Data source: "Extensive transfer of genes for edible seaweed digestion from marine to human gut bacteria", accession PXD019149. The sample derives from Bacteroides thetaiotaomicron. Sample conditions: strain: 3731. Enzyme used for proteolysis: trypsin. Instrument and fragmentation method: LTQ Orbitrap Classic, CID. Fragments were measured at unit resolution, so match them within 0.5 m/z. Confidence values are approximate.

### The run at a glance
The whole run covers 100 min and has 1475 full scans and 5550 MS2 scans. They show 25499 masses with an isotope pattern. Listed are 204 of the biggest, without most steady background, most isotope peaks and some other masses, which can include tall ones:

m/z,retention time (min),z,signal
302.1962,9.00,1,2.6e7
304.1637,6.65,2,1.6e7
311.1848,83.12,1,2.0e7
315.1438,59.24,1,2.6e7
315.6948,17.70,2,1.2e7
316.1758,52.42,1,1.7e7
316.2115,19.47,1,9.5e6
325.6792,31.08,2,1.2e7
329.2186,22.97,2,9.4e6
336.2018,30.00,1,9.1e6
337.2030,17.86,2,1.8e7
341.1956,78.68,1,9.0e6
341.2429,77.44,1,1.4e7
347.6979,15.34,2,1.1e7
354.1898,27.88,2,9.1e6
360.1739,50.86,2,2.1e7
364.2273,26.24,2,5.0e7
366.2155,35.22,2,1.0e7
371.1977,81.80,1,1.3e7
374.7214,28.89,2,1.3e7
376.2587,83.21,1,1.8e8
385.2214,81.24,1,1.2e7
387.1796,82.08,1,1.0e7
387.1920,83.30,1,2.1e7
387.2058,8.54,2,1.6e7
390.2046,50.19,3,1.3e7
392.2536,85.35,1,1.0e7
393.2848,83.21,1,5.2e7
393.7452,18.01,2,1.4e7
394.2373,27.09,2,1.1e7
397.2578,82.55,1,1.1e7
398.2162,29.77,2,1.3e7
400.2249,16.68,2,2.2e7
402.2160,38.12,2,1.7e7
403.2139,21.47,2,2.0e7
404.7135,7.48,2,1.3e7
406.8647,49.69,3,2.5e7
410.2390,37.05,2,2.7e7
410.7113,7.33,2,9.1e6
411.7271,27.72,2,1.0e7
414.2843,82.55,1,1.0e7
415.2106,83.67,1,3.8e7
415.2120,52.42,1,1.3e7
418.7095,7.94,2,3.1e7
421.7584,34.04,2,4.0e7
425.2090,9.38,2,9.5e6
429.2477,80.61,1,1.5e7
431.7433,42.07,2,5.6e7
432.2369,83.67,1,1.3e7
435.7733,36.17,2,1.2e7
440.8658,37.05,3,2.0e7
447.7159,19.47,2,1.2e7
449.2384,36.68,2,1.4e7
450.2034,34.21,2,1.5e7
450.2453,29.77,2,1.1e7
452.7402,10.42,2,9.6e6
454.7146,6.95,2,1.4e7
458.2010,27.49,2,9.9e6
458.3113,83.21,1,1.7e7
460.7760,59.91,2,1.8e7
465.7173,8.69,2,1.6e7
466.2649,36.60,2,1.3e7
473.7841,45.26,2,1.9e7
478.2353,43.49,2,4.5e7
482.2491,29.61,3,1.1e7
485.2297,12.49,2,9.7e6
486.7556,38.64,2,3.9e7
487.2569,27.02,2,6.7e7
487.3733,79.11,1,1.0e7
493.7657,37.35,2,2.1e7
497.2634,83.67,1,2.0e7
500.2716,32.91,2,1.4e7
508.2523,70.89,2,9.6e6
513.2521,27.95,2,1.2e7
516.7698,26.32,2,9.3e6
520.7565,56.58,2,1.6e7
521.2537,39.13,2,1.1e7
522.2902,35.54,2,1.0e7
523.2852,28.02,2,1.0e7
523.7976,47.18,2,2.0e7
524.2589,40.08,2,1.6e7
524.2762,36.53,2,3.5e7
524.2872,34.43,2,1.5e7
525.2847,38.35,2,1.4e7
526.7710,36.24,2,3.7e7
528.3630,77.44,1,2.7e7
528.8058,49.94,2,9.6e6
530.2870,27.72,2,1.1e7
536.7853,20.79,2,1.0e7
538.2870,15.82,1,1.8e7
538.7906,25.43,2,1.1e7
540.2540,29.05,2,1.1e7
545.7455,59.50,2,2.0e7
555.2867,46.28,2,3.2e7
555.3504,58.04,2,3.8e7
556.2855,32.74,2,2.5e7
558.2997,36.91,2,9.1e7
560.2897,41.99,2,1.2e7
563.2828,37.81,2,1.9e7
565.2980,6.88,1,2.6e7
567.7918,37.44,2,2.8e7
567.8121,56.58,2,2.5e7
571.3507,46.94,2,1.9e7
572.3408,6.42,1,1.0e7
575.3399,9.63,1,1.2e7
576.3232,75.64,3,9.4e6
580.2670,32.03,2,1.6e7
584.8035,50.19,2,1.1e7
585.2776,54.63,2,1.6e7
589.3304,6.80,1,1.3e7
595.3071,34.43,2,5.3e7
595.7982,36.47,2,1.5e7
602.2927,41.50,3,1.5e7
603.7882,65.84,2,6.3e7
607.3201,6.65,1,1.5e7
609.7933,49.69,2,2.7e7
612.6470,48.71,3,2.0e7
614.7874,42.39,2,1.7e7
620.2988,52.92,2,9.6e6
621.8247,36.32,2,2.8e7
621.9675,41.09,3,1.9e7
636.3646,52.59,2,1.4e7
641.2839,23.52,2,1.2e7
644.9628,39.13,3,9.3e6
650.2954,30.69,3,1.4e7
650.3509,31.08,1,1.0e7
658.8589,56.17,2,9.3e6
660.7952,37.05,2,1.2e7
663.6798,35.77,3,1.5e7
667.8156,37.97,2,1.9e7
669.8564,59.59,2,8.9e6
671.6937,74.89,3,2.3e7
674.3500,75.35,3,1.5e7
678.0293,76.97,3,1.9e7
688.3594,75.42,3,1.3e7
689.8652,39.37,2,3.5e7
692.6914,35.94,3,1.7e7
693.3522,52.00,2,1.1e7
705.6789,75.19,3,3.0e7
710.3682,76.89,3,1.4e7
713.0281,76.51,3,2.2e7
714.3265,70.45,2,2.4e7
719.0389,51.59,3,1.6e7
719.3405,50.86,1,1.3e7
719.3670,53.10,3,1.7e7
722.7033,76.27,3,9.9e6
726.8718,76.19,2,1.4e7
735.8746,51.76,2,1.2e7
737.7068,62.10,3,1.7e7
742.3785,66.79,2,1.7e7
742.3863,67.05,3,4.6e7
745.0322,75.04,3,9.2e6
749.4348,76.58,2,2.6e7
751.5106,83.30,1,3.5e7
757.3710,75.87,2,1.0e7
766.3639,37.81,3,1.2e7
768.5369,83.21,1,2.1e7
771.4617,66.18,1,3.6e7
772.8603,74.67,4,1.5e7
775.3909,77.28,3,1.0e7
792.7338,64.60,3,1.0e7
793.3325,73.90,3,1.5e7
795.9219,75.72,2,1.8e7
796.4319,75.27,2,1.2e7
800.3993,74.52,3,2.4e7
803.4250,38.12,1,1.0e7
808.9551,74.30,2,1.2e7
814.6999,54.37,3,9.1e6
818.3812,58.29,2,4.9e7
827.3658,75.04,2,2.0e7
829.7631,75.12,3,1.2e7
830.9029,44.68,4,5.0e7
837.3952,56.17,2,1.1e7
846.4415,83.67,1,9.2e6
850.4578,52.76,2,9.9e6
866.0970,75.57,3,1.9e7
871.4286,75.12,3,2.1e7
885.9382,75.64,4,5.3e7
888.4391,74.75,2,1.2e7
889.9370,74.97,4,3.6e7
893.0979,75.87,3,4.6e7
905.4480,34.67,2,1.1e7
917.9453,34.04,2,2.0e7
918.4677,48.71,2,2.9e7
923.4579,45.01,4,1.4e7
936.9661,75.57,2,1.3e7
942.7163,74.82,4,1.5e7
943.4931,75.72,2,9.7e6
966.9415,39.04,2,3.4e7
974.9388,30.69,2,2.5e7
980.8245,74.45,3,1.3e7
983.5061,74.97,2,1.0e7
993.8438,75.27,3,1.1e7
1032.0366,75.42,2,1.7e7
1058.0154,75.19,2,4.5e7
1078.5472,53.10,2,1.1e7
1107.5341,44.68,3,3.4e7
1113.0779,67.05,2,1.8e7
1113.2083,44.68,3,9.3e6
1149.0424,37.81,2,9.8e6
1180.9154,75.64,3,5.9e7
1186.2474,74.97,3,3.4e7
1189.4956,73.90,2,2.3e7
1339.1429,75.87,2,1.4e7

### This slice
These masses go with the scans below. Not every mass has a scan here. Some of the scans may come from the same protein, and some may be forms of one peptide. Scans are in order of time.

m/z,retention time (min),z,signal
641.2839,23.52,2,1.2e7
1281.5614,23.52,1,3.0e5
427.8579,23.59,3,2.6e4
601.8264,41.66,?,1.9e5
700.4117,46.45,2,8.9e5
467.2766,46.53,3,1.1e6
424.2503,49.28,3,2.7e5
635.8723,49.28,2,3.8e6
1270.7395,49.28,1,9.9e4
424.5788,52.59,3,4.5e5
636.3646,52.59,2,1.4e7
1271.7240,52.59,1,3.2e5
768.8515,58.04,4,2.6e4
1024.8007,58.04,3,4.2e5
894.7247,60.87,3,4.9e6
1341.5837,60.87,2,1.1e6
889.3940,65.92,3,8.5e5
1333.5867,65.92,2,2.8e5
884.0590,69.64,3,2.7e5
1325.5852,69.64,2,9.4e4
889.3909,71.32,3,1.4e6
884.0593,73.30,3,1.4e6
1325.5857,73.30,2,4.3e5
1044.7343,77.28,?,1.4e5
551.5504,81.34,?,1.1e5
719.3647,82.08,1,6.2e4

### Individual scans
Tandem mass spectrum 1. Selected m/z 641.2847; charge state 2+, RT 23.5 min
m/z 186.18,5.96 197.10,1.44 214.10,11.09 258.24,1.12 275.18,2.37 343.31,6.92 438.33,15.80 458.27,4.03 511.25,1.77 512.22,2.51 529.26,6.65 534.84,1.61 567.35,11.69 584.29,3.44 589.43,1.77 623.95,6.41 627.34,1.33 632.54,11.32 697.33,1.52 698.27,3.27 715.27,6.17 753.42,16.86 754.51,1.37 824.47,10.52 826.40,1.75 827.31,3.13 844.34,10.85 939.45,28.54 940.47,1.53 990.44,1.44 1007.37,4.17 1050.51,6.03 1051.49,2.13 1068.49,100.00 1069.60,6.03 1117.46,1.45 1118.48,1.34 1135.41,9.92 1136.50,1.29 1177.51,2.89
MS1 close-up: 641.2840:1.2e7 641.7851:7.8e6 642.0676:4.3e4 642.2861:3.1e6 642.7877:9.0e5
Peptide call: NVEDADAEYQK (almost certain, 99%)
Source protein: Na(+)-translocating NADH-quinone reductase subunit C (nqrC, A0A6I0QNP5)
Labelled peaks:
mz,ion
1068.49,y_9
939.45,y_8
753.42,y_6
438.33,y_3
567.35,y_4
632.54,parent-H2O++
214.10,b_2
844.34,b_8
824.47,y_7
1135.41,b_10
343.31,b_3
529.26,b_5
715.27,b_7
1050.51,y_9-H2O
1069.60,y_9 M+1
186.18,a_2
1007.37,b_9
458.27,b_4
584.29,y_10++
698.27,b_7-NH3
827.31,b_8-NH3
512.22,b_5-NH3
275.18,y_2
511.25,b_5-H2O
826.40,b_8-H2O
940.47,y_8 M+1
697.33,b_7-H2O
1117.46,b_10-H2O
990.44,b_9-NH3
197.10,b_2-NH3
754.51,y_6 M+1
1136.50,b_10 M+1

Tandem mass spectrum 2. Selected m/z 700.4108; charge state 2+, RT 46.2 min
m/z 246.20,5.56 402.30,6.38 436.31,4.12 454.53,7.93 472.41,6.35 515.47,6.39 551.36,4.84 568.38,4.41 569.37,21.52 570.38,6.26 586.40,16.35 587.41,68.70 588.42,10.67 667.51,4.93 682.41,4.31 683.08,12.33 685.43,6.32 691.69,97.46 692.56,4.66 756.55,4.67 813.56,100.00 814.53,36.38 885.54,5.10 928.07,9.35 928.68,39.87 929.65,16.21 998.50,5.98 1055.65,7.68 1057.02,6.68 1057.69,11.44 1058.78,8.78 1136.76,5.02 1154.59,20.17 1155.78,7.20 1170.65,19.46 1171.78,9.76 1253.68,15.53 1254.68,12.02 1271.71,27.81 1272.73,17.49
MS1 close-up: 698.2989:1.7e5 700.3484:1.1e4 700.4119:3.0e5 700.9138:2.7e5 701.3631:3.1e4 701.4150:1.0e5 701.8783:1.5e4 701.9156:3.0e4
Peptide call: KTLEN(deam)GAVALGVVK (almost certain, 99%)
Source protein: Na(+)-translocating NADH-quinone reductase subunit C (nqrC, A0A6I0QNP5)
Labelled peaks:
mz,ion
813.56,y_9
691.69,parent-H2O++
587.41,b_5
928.68,y_10
1271.71,y_13
569.37,b_5-H2O or y_6-NH3
1154.59,b_12
1170.65,y_12
1272.73,y_13 M+1
586.40,y_6
929.65,y_10 M+1
1253.68,b_13
1254.68,b_13 M+1
1057.69,y_11
588.42,b_5 M+1
1171.78,y_12 M+1
1058.78,y_11 M+1
1055.65,b_11
1155.78,b_12 M+1
515.47,y_5
402.30,y_4
472.41,b_4
685.43,y_7
998.50,b_10
246.20,y_2
885.54,b_9
1136.76,b_12-H2O
667.51,y_7-H2O
756.55,y_8
568.38,y_6-H2O

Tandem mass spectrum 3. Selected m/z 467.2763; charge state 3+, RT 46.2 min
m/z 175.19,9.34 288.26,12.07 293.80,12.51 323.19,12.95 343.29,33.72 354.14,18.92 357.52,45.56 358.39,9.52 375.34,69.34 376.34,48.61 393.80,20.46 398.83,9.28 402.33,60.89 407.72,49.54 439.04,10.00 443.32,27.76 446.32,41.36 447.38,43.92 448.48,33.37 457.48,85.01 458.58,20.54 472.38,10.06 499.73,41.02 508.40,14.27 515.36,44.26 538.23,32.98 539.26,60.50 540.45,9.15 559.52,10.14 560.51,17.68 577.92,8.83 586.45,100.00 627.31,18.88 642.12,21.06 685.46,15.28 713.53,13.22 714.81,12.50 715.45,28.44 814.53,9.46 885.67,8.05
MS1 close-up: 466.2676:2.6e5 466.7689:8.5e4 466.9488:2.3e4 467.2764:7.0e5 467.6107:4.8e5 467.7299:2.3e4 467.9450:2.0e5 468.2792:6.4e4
The same neutral mass as scan 2, in a different charge state and at about the same time. Recurring here: that scan's b_4, y_4, y_5, y_6 and y_7.
Peptide call: KTLEN(deam)GAVALGVVK (highly likely, 90%)
Source protein: Na(+)-translocating NADH-quinone reductase subunit C (nqrC, A0A6I0QNP5)
Labelled peaks:
mz,ion
586.45,y_6
402.33,y_4
407.72,b_8++ or y_9++
515.36,y_5
499.73,b_10++
343.29,b_3 or y_7++
715.45,b_7
443.32,b_9++
627.31,b_6-NH3 or b_13++
685.46,y_7
293.80,y_6++
472.38,b_4
814.53,b_8
577.92,b_12++

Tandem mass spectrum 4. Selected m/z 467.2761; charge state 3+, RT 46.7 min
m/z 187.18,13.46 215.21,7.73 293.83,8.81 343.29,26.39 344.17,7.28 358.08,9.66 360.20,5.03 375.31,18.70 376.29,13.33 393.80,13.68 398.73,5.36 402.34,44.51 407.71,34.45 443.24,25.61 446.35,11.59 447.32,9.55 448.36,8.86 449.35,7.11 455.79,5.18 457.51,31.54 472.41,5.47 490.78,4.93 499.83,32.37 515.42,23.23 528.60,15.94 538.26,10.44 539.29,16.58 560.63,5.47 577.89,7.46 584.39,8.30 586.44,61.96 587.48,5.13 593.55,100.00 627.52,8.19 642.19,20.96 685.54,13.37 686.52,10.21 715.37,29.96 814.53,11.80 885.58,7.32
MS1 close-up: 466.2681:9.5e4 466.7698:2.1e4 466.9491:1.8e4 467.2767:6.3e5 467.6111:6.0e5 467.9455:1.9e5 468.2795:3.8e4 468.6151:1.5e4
Same neutral mass as scan 2, at another charge. Recurring here: scan 2's b_4, b_9, y_4, y_5, y_6 and y_7.
Peptide call: KTLEN(deam)GAVALGVVK (highly likely, 95%)
Source protein: Na(+)-translocating NADH-quinone reductase subunit C (nqrC, A0A6I0QNP5)
Labelled peaks:
mz,ion
586.44,y_6
402.34,y_4
407.71,b_8++ or y_9++
499.83,b_10++
715.37,b_7
343.29,b_3 or y_7++
443.24,b_9++
515.42,y_5
528.60,b_11++
685.54,y_7
814.53,b_8
358.08,b_7++
293.83,y_6++
627.52,b_13++ or y_13-H2O++
577.89,b_12++
885.58,b_9
472.41,b_4
455.79,y_10-H2O++
490.78,b_10-H2O++

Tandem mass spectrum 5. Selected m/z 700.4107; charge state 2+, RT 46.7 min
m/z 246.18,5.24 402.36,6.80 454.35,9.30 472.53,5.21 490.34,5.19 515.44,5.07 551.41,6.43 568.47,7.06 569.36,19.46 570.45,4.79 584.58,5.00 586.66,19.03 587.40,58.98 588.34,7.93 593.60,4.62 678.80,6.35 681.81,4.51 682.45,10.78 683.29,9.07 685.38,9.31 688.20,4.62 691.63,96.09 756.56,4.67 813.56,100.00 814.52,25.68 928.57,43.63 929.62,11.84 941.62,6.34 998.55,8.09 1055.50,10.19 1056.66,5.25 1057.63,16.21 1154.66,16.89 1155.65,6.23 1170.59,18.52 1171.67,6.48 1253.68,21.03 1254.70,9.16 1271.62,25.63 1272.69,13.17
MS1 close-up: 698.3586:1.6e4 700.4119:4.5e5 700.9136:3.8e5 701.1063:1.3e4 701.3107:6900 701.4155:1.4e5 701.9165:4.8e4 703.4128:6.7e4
The same precursor as scan 2. Shared peaks include scan 2's y_6, y_7, y_8, y_9, y_10, y_11, y_12 and y_13.
Peptide call: KTLEN(deam)GAVALGVVK (almost certain, 99%)
Source protein: Na(+)-translocating NADH-quinone reductase subunit C (nqrC, A0A6I0QNP5)
Labelled peaks:
mz,ion
813.56,y_9
691.63,parent-H2O++
587.40,b_5
928.57,y_10
1271.62,y_13
1253.68,b_13
569.36,b_5-H2O or y_6-NH3
586.66,y_6
1170.59,y_12
1154.66,b_12
1057.63,y_11
1272.69,y_13 M+1
929.62,y_10 M+1
1055.50,b_11
685.38,y_7
454.35,b_4-H2O
1254.70,b_13 M+1
998.55,b_10
588.34,b_5 M+1
568.47,y_6-H2O
402.36,y_4
1171.67,y_12 M+1
1155.65,b_12 M+1
1056.66,b_11 M+1
246.18,y_2
472.53,b_4
515.44,y_5
756.56,y_8

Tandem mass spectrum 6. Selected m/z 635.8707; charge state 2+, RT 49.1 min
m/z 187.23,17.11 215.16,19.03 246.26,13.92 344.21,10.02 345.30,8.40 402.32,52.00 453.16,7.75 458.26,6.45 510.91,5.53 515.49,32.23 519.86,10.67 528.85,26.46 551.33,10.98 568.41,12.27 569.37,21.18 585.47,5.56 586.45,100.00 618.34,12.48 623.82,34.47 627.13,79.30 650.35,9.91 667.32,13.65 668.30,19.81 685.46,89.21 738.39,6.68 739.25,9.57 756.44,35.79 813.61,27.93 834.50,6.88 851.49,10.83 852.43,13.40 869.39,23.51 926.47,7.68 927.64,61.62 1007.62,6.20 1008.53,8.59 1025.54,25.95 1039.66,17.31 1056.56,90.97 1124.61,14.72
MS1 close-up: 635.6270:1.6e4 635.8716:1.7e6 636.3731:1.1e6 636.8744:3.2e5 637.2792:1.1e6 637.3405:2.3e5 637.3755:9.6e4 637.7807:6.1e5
Against scan 4, the neutral mass is about 129.08 Da lighter. Shared peaks include scan 4's y_4, y_5, y_6 and y_7.
Peptide call: TLENGAVALGVVK (almost certain, 99%)
Source protein: Na(+)-translocating NADH-quinone reductase subunit C (nqrC, A0A6I0QNP5)
Labelled peaks:
mz,ion
586.45,y_6
1056.56,y_11
685.46,y_7
627.13,parent-H2O++
927.64,y_10
402.32,y_4
756.44,y_8 or b_8
515.49,y_5
813.61,y_9
528.85,y_11++
1025.54,b_11
869.39,b_9
569.37,b_6-NH3 or y_6-NH3
668.30,b_7-NH3
215.16,b_2
1039.66,y_11-NH3
187.23,a_2
1124.61,b_12
246.26,y_2
667.32,b_7-H2O
852.43,b_9-NH3
568.41,b_6-H2O or y_6-H2O
851.49,b_9-H2O
519.86,y_11-H2O++
344.21,b_3
1008.53,b_11-NH3
926.47,b_10
738.39,b_8-H2O
458.26,b_4
1007.62,b_11-H2O
585.47,y_12++

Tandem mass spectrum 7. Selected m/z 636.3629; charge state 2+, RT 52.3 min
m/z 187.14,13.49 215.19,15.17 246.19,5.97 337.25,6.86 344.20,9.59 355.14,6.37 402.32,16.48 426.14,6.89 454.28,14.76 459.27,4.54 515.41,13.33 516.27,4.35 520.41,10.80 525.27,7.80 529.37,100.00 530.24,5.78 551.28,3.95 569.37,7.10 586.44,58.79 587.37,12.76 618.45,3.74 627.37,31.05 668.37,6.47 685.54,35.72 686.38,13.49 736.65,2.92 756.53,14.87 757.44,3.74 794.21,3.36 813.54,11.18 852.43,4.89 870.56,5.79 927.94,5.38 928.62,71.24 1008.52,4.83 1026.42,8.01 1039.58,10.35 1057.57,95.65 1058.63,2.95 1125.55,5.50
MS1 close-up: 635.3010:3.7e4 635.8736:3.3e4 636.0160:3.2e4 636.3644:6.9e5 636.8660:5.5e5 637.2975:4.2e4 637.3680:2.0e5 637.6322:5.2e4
Compared with scan 6, this peptide measures about 0.98 Da heavier. Recurring here: scan 6's b_2, b_3, y_2, y_4, y_5, y_6, y_7 and y_9.
Peptide call: TLEN(deam)GAVALGVVK (almost certain, 99%)
Source protein: Na(+)-translocating NADH-quinone reductase subunit C (nqrC, A0A6I0QNP5)
Labelled peaks:
mz,ion
529.37,y_11++
1057.57,y_11
928.62,y_10
586.44,y_6
685.54,y_7
627.37,parent-H2O++
402.32,y_4
215.19,b_2
756.53,y_8
187.14,a_2
686.38,b_7
515.41,y_5
813.54,y_9
520.41,y_11-H2O++
1039.58,y_11-H2O
344.20,b_3
668.37,b_7-H2O
246.19,y_2
870.56,b_9
1125.55,b_12
852.43,b_9-H2O
1008.52,b_11-H2O
459.27,b_4
516.27,b_5
757.44,b_8
1058.63,y_11 M+1

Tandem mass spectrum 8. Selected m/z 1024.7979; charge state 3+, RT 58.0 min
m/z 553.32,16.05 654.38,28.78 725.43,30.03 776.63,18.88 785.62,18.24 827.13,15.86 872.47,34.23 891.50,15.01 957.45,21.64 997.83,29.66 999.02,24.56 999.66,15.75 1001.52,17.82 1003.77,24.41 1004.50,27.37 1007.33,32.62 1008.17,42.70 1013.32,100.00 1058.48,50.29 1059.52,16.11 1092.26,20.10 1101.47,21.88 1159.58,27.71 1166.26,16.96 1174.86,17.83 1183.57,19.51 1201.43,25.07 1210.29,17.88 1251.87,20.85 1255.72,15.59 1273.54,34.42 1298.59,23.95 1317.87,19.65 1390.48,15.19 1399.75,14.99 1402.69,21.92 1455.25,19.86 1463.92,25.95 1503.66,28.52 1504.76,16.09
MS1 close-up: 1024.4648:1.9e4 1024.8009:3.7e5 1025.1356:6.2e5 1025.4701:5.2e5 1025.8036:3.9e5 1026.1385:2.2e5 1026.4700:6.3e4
Peptide call: YVKGDM(ox)LM(ox)NVDGTLTENTGEFATNYEK (almost certain, 99%)
Source protein: Na(+)-translocating NADH-quinone reductase subunit C (nqrC, A0A6I0QNP5)
Labelled peaks:
mz,ion
1058.48,y_9
1008.17,b_18++
1273.54,y_11
872.47,y_7
725.43,y_6
654.38,y_5
1503.66,y_13
1159.58,y_10
1463.92,b_26++
1298.59,b_11
1402.69,y_12
1101.47,b_20++
957.45,b_17++
1092.26,b_20-H2O++
1317.87,b_24++
1183.57,b_10
776.63,b_14-H2O++
785.62,b_14++
1210.29,b_22++
1174.86,b_21++
1001.52,y_8
1059.52,y_9 M+1
1504.76,y_13 M+1
553.32,y_4
827.13,b_15-H2O++
1255.72,y_22++
891.50,b_16-H2O++

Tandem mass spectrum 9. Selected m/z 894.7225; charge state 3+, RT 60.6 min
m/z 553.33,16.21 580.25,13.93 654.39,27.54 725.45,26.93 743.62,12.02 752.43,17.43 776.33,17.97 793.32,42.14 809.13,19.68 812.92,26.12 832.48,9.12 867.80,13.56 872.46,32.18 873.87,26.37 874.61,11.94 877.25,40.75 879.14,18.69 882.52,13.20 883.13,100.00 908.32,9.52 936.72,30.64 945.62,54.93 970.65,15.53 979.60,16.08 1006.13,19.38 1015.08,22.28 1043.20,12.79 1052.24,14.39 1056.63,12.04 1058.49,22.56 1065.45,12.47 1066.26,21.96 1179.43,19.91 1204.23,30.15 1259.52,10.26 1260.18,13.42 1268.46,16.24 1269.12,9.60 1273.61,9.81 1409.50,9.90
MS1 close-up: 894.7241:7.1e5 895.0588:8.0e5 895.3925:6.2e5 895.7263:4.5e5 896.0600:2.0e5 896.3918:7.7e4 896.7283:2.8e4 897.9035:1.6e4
Against scan 8, this peptide measures about 390.23 Da lighter. Recurring here: that scan's y_4, y_5, y_6, y_7, y_9 and y_11. Moved by the same mass, divided by the ion's charge: scan 8's b_10 to 793.32 (b_7 here), b_11 to 908.32 (b_8 here), b_18++ to 812.92 (b_15++ here), b_21++ to 979.60 (b_18++ here), b_22++ to 1015.08 (b_19++ here).
Peptide call: GDM(ox)LM(ox)NVDGTLTENTGEFATNYEK (highly likely, 90%)
Source protein: Na(+)-translocating NADH-quinone reductase subunit C (nqrC, A0A6I0QNP5)
Labelled peaks:
mz,ion
945.62,y_17++
793.32,b_7
872.46,y_7
1204.23,b_22++
654.39,y_5
725.45,y_6
812.92,b_15++
1058.49,y_9
1015.08,b_19++
1179.43,b_11
809.13,y_14++
1006.13,b_19-H2O++
776.33,b_7-NH3
752.43,y_13++
1268.46,b_23++
553.33,y_4
979.60,b_18++
970.65,b_18-H2O++
1052.24,y_19++
580.25,b_5
1065.45,b_20++
1056.63,b_20-H2O++
1259.52,b_23-H2O++
1409.50,b_13
1273.61,y_11
908.32,b_8
832.48,b_16-H2O++

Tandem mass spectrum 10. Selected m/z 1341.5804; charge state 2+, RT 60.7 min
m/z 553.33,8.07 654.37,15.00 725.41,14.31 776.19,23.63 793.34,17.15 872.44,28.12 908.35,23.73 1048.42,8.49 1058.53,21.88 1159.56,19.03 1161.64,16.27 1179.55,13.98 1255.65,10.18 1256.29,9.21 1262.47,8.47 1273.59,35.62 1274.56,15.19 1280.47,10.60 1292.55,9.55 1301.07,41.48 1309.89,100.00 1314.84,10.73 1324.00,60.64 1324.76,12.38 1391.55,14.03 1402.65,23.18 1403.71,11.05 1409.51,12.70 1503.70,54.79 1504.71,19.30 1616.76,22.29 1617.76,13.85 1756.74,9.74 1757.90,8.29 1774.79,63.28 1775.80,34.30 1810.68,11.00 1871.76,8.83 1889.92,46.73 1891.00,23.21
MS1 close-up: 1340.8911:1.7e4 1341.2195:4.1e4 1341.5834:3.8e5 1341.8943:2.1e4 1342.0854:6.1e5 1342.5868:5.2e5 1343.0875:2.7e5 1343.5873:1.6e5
The same neutral mass as scan 9, in a different charge state and at about the same time. Shared peaks include that scan's b_11, b_13, y_4, y_5, y_6, y_7, y_9 and y_11.
Peptide call: GDM(ox)LM(ox)NVDGTLTENTGEFATNYEK (almost certain, 99%)
Source protein: Na(+)-translocating NADH-quinone reductase subunit C (nqrC, A0A6I0QNP5)
Labelled peaks:
mz,ion
1774.79,y_16
1503.70,y_13
1889.92,y_17
1273.59,y_11
1775.80,y_16 M+1
872.44,y_7
908.35,b_8
776.19,b_7-NH3
1891.00,y_17 M+1
1402.65,y_12
1616.76,y_14
1058.53,y_9
1504.71,y_13 M+1
1159.56,y_10
793.34,b_7
1161.64,b_11-H2O
1274.56,y_11 M+1
654.37,y_5
725.41,y_6
1391.55,b_13-H2O
1179.55,b_11
1617.76,y_14 M+1
1409.51,b_13
1403.71,y_12 M+1
1810.68,b_17
1280.47,b_12
1255.65,y_22++ or y_11-H2O
1756.74,y_16-H2O
1048.42,b_10-H2O
1757.90,y_16-H2O M+1
553.33,y_4

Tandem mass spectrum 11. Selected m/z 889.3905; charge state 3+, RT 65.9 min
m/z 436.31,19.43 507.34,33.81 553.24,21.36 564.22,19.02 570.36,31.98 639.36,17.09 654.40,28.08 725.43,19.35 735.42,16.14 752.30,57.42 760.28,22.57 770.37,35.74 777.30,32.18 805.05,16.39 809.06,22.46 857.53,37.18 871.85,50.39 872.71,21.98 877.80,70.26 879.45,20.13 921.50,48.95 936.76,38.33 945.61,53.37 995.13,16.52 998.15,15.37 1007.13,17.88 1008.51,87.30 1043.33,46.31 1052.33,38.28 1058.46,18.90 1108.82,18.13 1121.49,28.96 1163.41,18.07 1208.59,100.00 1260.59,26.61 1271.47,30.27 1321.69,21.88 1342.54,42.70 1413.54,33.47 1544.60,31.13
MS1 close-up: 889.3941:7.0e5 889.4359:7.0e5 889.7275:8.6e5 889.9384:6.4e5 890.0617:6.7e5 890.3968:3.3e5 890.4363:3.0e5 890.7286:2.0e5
Peptide call: GDM(ox)LMNVDGTLTENTGEFATNYEK (about even, 50%) / GDMLM(ox)NVDGTLTENTGEFATNYEK (about even, 40%)
The peaks do not settle the modification site.
Source protein: Na(+)-translocating NADH-quinone reductase subunit C (nqrC, A0A6I0QNP5)
Labelled peaks for the leading candidate:
mz,ion
752.30,y_13++
945.61,y_17++
1052.33,y_19++
777.30,b_7
654.40,y_5
1260.59,b_23++
760.28,b_7-NH3
809.06,y_14++
553.24,y_4
725.43,y_6
564.22,b_5
1058.46,y_9
1108.82,y_20-H2O++
1163.41,b_11
1007.13,b_19++
995.13,y_18++
805.05,b_15++
998.15,b_19-H2O++

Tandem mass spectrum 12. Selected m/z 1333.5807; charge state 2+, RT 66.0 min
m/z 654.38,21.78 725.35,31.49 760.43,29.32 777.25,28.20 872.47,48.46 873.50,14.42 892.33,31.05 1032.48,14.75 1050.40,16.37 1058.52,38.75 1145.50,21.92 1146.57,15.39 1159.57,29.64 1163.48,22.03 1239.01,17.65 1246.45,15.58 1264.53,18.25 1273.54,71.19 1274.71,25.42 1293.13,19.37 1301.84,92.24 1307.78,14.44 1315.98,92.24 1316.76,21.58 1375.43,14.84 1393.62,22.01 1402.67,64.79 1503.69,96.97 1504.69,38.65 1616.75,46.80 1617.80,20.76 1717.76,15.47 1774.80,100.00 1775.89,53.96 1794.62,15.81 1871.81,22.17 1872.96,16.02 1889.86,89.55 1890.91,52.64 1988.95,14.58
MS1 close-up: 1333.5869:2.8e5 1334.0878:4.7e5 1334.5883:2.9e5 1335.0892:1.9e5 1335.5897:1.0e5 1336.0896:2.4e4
Compared with scan 9, the neutral mass is about 16.00 Da lighter. The peaks in common include that scan's y_5, y_6, y_7, y_9 and y_11. Moved by the same mass: scan 9's b_7 to 777.25, b_8 to 892.33, b_11 to 1163.48, b_13 to 1393.62.
Peptide call: GDM(ox)LMNVDGTLTENTGEFATNYEK (about even, 55%) / GDMLM(ox)NVDGTLTENTGEFATNYEK (about even, 45%)
The peaks do not settle the modification site.
Source protein: Na(+)-translocating NADH-quinone reductase subunit C (nqrC, A0A6I0QNP5)
Labelled peaks for the leading candidate:
mz,ion
1774.80,y_16
1503.69,y_13
1889.86,y_17
1273.54,y_11
1402.67,y_12
1775.89,y_16 M+1
1890.91,y_17 M+1
872.47,y_7
1616.75,y_14
1058.52,y_9
1504.69,y_13 M+1
725.35,y_6
892.33,b_8
1159.57,y_10
760.43,b_7-NH3
777.25,b_7
1274.71,y_11 M+1
1871.81,y_17-H2O
1163.48,b_11
1393.62,b_13
1145.50,b_11-H2O
654.38,y_5
1617.80,y_14 M+1
1264.53,b_12
1050.40,b_10
1872.96,y_17-H2O M+1
1794.62,b_17
1717.76,y_15
1032.48,b_10-H2O
1988.95,y_18
873.50,y_7 M+1

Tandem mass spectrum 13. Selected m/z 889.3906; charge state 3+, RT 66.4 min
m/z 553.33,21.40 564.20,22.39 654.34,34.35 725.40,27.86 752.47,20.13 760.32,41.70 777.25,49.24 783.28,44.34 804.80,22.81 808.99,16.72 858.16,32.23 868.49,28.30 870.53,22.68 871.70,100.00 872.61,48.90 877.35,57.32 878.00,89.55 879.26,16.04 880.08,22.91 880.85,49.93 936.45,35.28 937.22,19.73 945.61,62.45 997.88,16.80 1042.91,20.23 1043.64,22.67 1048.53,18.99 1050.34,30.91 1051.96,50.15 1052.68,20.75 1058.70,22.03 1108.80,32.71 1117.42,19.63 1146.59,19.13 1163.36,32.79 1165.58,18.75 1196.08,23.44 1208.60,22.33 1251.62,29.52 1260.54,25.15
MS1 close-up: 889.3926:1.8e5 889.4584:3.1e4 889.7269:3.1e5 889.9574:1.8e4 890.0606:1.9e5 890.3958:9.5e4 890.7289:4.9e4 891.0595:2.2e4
Relative to scan 9, this peptide measures about 16.00 Da lighter. Recurring here: scan 9's y_4, y_5, y_6, y_9, y_13++, y_14++, y_17++ and y_19++. Shifted by that mass, divided by the ion's charge: that scan's b_5 to 564.20, b_7 to 777.25, b_11 to 1163.36, b_15++ to 804.80, b_22++ to 1196.08.
Peptide call: GDM(ox)LMNVDGTLTENTGEFATNYEK (more likely than not, 65%) / GDMLM(ox)NVDGTLTENTGEFATNYEK (less likely, 25%)
The peaks do not settle the modification site.
Source protein: Na(+)-translocating NADH-quinone reductase subunit C (nqrC, A0A6I0QNP5)
Labelled peaks for the leading candidate:
mz,ion
945.61,y_17++
1051.96,y_19++
777.25,b_7
760.32,b_7-NH3
654.34,y_5
1163.36,b_11
1050.34,b_10
1251.62,b_23-H2O++
725.40,y_6
1260.54,b_23++
1196.08,b_22++
804.80,b_15++
564.20,b_5
1058.70,y_9
553.33,y_4
1042.91,y_19-H2O++
752.47,y_13++
1117.42,y_20++
1048.53,b_20-H2O++
997.88,b_19-H2O++
808.99,y_14++

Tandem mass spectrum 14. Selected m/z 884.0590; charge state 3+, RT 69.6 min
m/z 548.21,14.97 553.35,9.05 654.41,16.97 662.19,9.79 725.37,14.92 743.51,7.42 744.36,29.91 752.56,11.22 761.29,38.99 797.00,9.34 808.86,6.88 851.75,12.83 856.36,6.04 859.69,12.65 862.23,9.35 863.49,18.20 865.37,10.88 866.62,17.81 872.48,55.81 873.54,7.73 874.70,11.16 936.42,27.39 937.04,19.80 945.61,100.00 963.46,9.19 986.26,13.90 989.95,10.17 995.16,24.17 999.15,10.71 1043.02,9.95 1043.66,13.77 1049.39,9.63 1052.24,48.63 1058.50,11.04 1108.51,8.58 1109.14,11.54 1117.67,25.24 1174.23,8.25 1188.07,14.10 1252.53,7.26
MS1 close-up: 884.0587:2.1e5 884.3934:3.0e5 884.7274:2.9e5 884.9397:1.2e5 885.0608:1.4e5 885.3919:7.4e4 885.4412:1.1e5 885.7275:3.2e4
Relative to scan 9, the neutral mass is about 31.99 Da lighter. Recurring here: that scan's y_5, y_6, y_7, y_9, y_13++, y_14++, y_17++ and y_19++. Shifted by that mass, divided by the ion's charge: that scan's b_5 to 548.21, b_7 to 761.29, b_15++ to 797.00, b_18++ to 963.46, b_19++ to 999.15.
Peptide call: GDMLMNVDGTLTENTGEFATNYEK (almost certain, 99%)
Source protein: Na(+)-translocating NADH-quinone reductase subunit C (nqrC, A0A6I0QNP5)
Labelled peaks:
mz,ion
945.61,y_17++
872.48,y_7
1052.24,y_19++
761.29,b_7
744.36,b_7-NH3
936.42,y_17-H2O++
1117.67,y_20++
995.16,y_18++
654.41,y_5
548.21,b_5
725.37,y_6
1188.07,b_22++
859.69,y_15++
752.56,y_13++
1058.50,y_9
999.15,b_19++
989.95,b_19-H2O++
1043.02,y_19-H2O++
662.19,b_6
1049.39,b_20++
797.00,b_15++
963.46,b_18++
553.35,y_4
1108.51,y_20-H2O++
1174.23,y_21++
873.54,y_7 M+1
1252.53,b_23++
808.86,y_14++

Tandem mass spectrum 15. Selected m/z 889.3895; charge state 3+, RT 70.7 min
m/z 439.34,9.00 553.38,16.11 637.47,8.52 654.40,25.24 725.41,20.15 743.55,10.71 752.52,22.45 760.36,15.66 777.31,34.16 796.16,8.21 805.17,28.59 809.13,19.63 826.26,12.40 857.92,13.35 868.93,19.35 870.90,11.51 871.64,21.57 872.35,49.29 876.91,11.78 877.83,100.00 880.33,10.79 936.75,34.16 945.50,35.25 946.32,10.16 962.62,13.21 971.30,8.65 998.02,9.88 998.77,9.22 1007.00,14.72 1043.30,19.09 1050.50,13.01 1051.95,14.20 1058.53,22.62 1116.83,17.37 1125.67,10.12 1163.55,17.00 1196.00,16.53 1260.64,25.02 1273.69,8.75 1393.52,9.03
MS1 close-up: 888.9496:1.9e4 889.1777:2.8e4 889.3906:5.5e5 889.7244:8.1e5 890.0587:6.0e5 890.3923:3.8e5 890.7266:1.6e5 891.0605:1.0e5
Against scan 9, this peptide measures about 16.00 Da lighter. The peaks in common include that scan's y_6, y_7, y_9, y_11, y_13++, y_14++, y_17++ and y_19++. Moved by the same mass, divided by the ion's charge: that scan's b_7 to 777.31, b_11 to 1163.55, b_13 to 1393.52, b_15++ to 805.17, b_19++ to 1007.00.
Peptide call: GDMLM(ox)NVDGTLTENTGEFATNYEK (more likely than not, 70%) / GDM(ox)LMNVDGTLTENTGEFATNYEK (less likely, 30%)
The peaks do not settle the modification site.
Source protein: Na(+)-translocating NADH-quinone reductase subunit C (nqrC, A0A6I0QNP5)
Labelled peaks for the leading candidate:
mz,ion
872.35,y_7
945.50,y_17++
777.31,b_7
936.75,y_17-H2O++
805.17,b_15++
654.40,y_5
1260.64,b_23++
1058.53,y_9
752.52,y_13++
725.41,y_6
809.13,y_14++
1163.55,b_11
1196.00,b_22++
553.38,y_4
760.36,b_7-NH3
1007.00,b_19++
1051.95,y_19++
962.62,b_18-H2O++
1050.50,b_10
743.55,y_13-H2O++
1125.67,y_20++
998.02,b_19-H2O++
1393.52,b_13
439.34,y_3
1273.69,y_11

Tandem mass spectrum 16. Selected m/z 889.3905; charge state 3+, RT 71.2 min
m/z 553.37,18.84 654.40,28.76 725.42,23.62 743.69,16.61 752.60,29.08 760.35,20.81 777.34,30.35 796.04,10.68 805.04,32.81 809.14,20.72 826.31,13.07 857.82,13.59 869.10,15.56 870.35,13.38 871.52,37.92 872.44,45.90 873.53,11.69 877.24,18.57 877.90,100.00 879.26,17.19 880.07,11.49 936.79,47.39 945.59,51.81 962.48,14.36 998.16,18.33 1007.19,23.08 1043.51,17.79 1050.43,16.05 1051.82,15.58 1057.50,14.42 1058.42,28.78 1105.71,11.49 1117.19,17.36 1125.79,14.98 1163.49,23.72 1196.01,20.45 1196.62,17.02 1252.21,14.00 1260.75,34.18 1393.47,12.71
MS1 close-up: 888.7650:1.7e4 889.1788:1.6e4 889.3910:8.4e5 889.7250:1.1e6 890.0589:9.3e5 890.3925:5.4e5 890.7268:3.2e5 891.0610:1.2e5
Peptide call: GDMLM(ox)NVDGTLTENTGEFATNYEK (about even, 45%) / GDM(ox)LMNVDGTLTENTGEFATNYEK (about even, 40%)
The peaks do not settle the modification site.
Source protein: Na(+)-translocating NADH-quinone reductase subunit C (nqrC, A0A6I0QNP5)
Labelled peaks for the leading candidate:
mz,ion
945.59,y_17++
872.44,y_7
1260.75,b_23++
805.04,b_15++
777.34,b_7
752.60,y_13++
1058.42,y_9
654.40,y_5
1163.49,b_11
725.42,y_6
1007.19,b_19++
760.35,b_7-NH3
809.14,y_14++
1196.01,b_22++
553.37,y_4
998.16,b_19-H2O++
1050.43,b_10
1051.82,y_19++
1125.79,y_20++
1057.50,b_20++
962.48,b_18-H2O++
1393.47,b_13
873.53,y_7 M+1
1105.71,b_21-H2O++
796.04,b_15-H2O++

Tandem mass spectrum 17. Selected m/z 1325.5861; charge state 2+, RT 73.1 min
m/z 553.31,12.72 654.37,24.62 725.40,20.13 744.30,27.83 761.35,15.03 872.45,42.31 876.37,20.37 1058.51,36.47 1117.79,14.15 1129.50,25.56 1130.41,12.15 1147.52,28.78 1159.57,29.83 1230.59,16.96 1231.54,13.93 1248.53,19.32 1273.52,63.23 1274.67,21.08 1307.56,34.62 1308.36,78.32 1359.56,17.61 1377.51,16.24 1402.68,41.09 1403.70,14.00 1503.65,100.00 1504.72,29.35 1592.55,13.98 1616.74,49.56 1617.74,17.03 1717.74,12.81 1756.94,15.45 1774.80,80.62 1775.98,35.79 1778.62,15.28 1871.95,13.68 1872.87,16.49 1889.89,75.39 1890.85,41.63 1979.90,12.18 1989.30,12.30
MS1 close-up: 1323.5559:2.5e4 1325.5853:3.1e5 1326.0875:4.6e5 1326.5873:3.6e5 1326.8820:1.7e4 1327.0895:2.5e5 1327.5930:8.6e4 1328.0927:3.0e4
Same neutral mass as scan 14, at another charge, but 4 min later. Shared peaks include scan 14's b_7, y_4, y_5, y_6, y_7, y_9 and y_20++.
Peptide call: GDMLMNVDGTLTENTGEFATNYEK (almost certain, 99%)
Source protein: Na(+)-translocating NADH-quinone reductase subunit C (nqrC, A0A6I0QNP5)
Labelled peaks:
mz,ion
1503.65,y_13
1774.80,y_16
1889.89,y_17
1273.52,y_11
1616.74,y_14
872.45,y_7
1890.85,y_17 M+1
1402.68,y_12
1058.51,y_9
1775.98,y_16 M+1
1159.57,y_10
1504.72,y_13 M+1
1147.52,b_11
744.30,b_7-NH3
1129.50,b_11-H2O
654.37,y_5
1274.67,y_11 M+1
876.37,b_8
725.40,y_6
1248.53,b_12
1359.56,b_13-H2O
1617.74,y_14 M+1
1230.59,b_12-H2O
1377.51,b_13
761.35,b_7
1117.79,y_20++
1403.70,y_12 M+1
1717.74,y_15
553.31,y_4
1979.90,b_19-NH3

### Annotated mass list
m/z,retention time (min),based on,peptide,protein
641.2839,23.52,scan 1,NVEDADAEYQK,nqrC
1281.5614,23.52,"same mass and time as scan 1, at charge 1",NVEDADAEYQK,nqrC
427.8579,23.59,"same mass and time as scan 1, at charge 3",NVEDADAEYQK,nqrC
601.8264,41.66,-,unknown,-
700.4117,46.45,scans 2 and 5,KTLEN(deam)GAVALGVVK,nqrC
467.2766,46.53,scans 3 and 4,KTLEN(deam)GAVALGVVK,nqrC
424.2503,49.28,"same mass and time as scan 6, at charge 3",TLENGAVALGVVK,nqrC
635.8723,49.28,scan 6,TLENGAVALGVVK,nqrC
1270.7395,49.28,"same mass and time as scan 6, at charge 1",TLENGAVALGVVK,nqrC
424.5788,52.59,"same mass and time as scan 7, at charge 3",TLEN(deam)GAVALGVVK,nqrC
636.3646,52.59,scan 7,TLEN(deam)GAVALGVVK,nqrC
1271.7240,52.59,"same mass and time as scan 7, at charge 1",TLEN(deam)GAVALGVVK,nqrC
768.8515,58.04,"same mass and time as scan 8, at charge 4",YVKGDM(ox)LM(ox)NVDGTLTENTGEFATNYEK,nqrC
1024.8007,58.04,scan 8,YVKGDM(ox)LM(ox)NVDGTLTENTGEFATNYEK,nqrC
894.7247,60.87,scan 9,GDM(ox)LM(ox)NVDGTLTENTGEFATNYEK,nqrC
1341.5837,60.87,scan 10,GDM(ox)LM(ox)NVDGTLTENTGEFATNYEK,nqrC
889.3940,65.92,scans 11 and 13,GDM(ox)LMNVDGTLTENTGEFATNYEK (site uncertain),nqrC
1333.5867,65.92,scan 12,GDM(ox)LMNVDGTLTENTGEFATNYEK (site uncertain),nqrC
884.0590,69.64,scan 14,GDMLMNVDGTLTENTGEFATNYEK,nqrC
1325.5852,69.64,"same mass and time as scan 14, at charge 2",GDMLMNVDGTLTENTGEFATNYEK,nqrC
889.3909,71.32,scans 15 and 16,GDMLM(ox)NVDGTLTENTGEFATNYEK (site uncertain),nqrC
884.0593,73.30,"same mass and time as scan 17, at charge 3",GDMLMNVDGTLTENTGEFATNYEK,nqrC
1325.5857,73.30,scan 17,GDMLMNVDGTLTENTGEFATNYEK,nqrC
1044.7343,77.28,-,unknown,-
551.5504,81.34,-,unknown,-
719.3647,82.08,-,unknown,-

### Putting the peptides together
- Scans 1, 2, 3, 4, 5, 6, 7, 8, 9, 10, 11, 12, 13, 14, 15, 16 and 17: 5 peptides of Na(+)-translocating NADH-quinone reductase subunit C (nqrC, A0A6I0QNP5). These scans cover residues 57-94 and 172-185 of its 226 residues.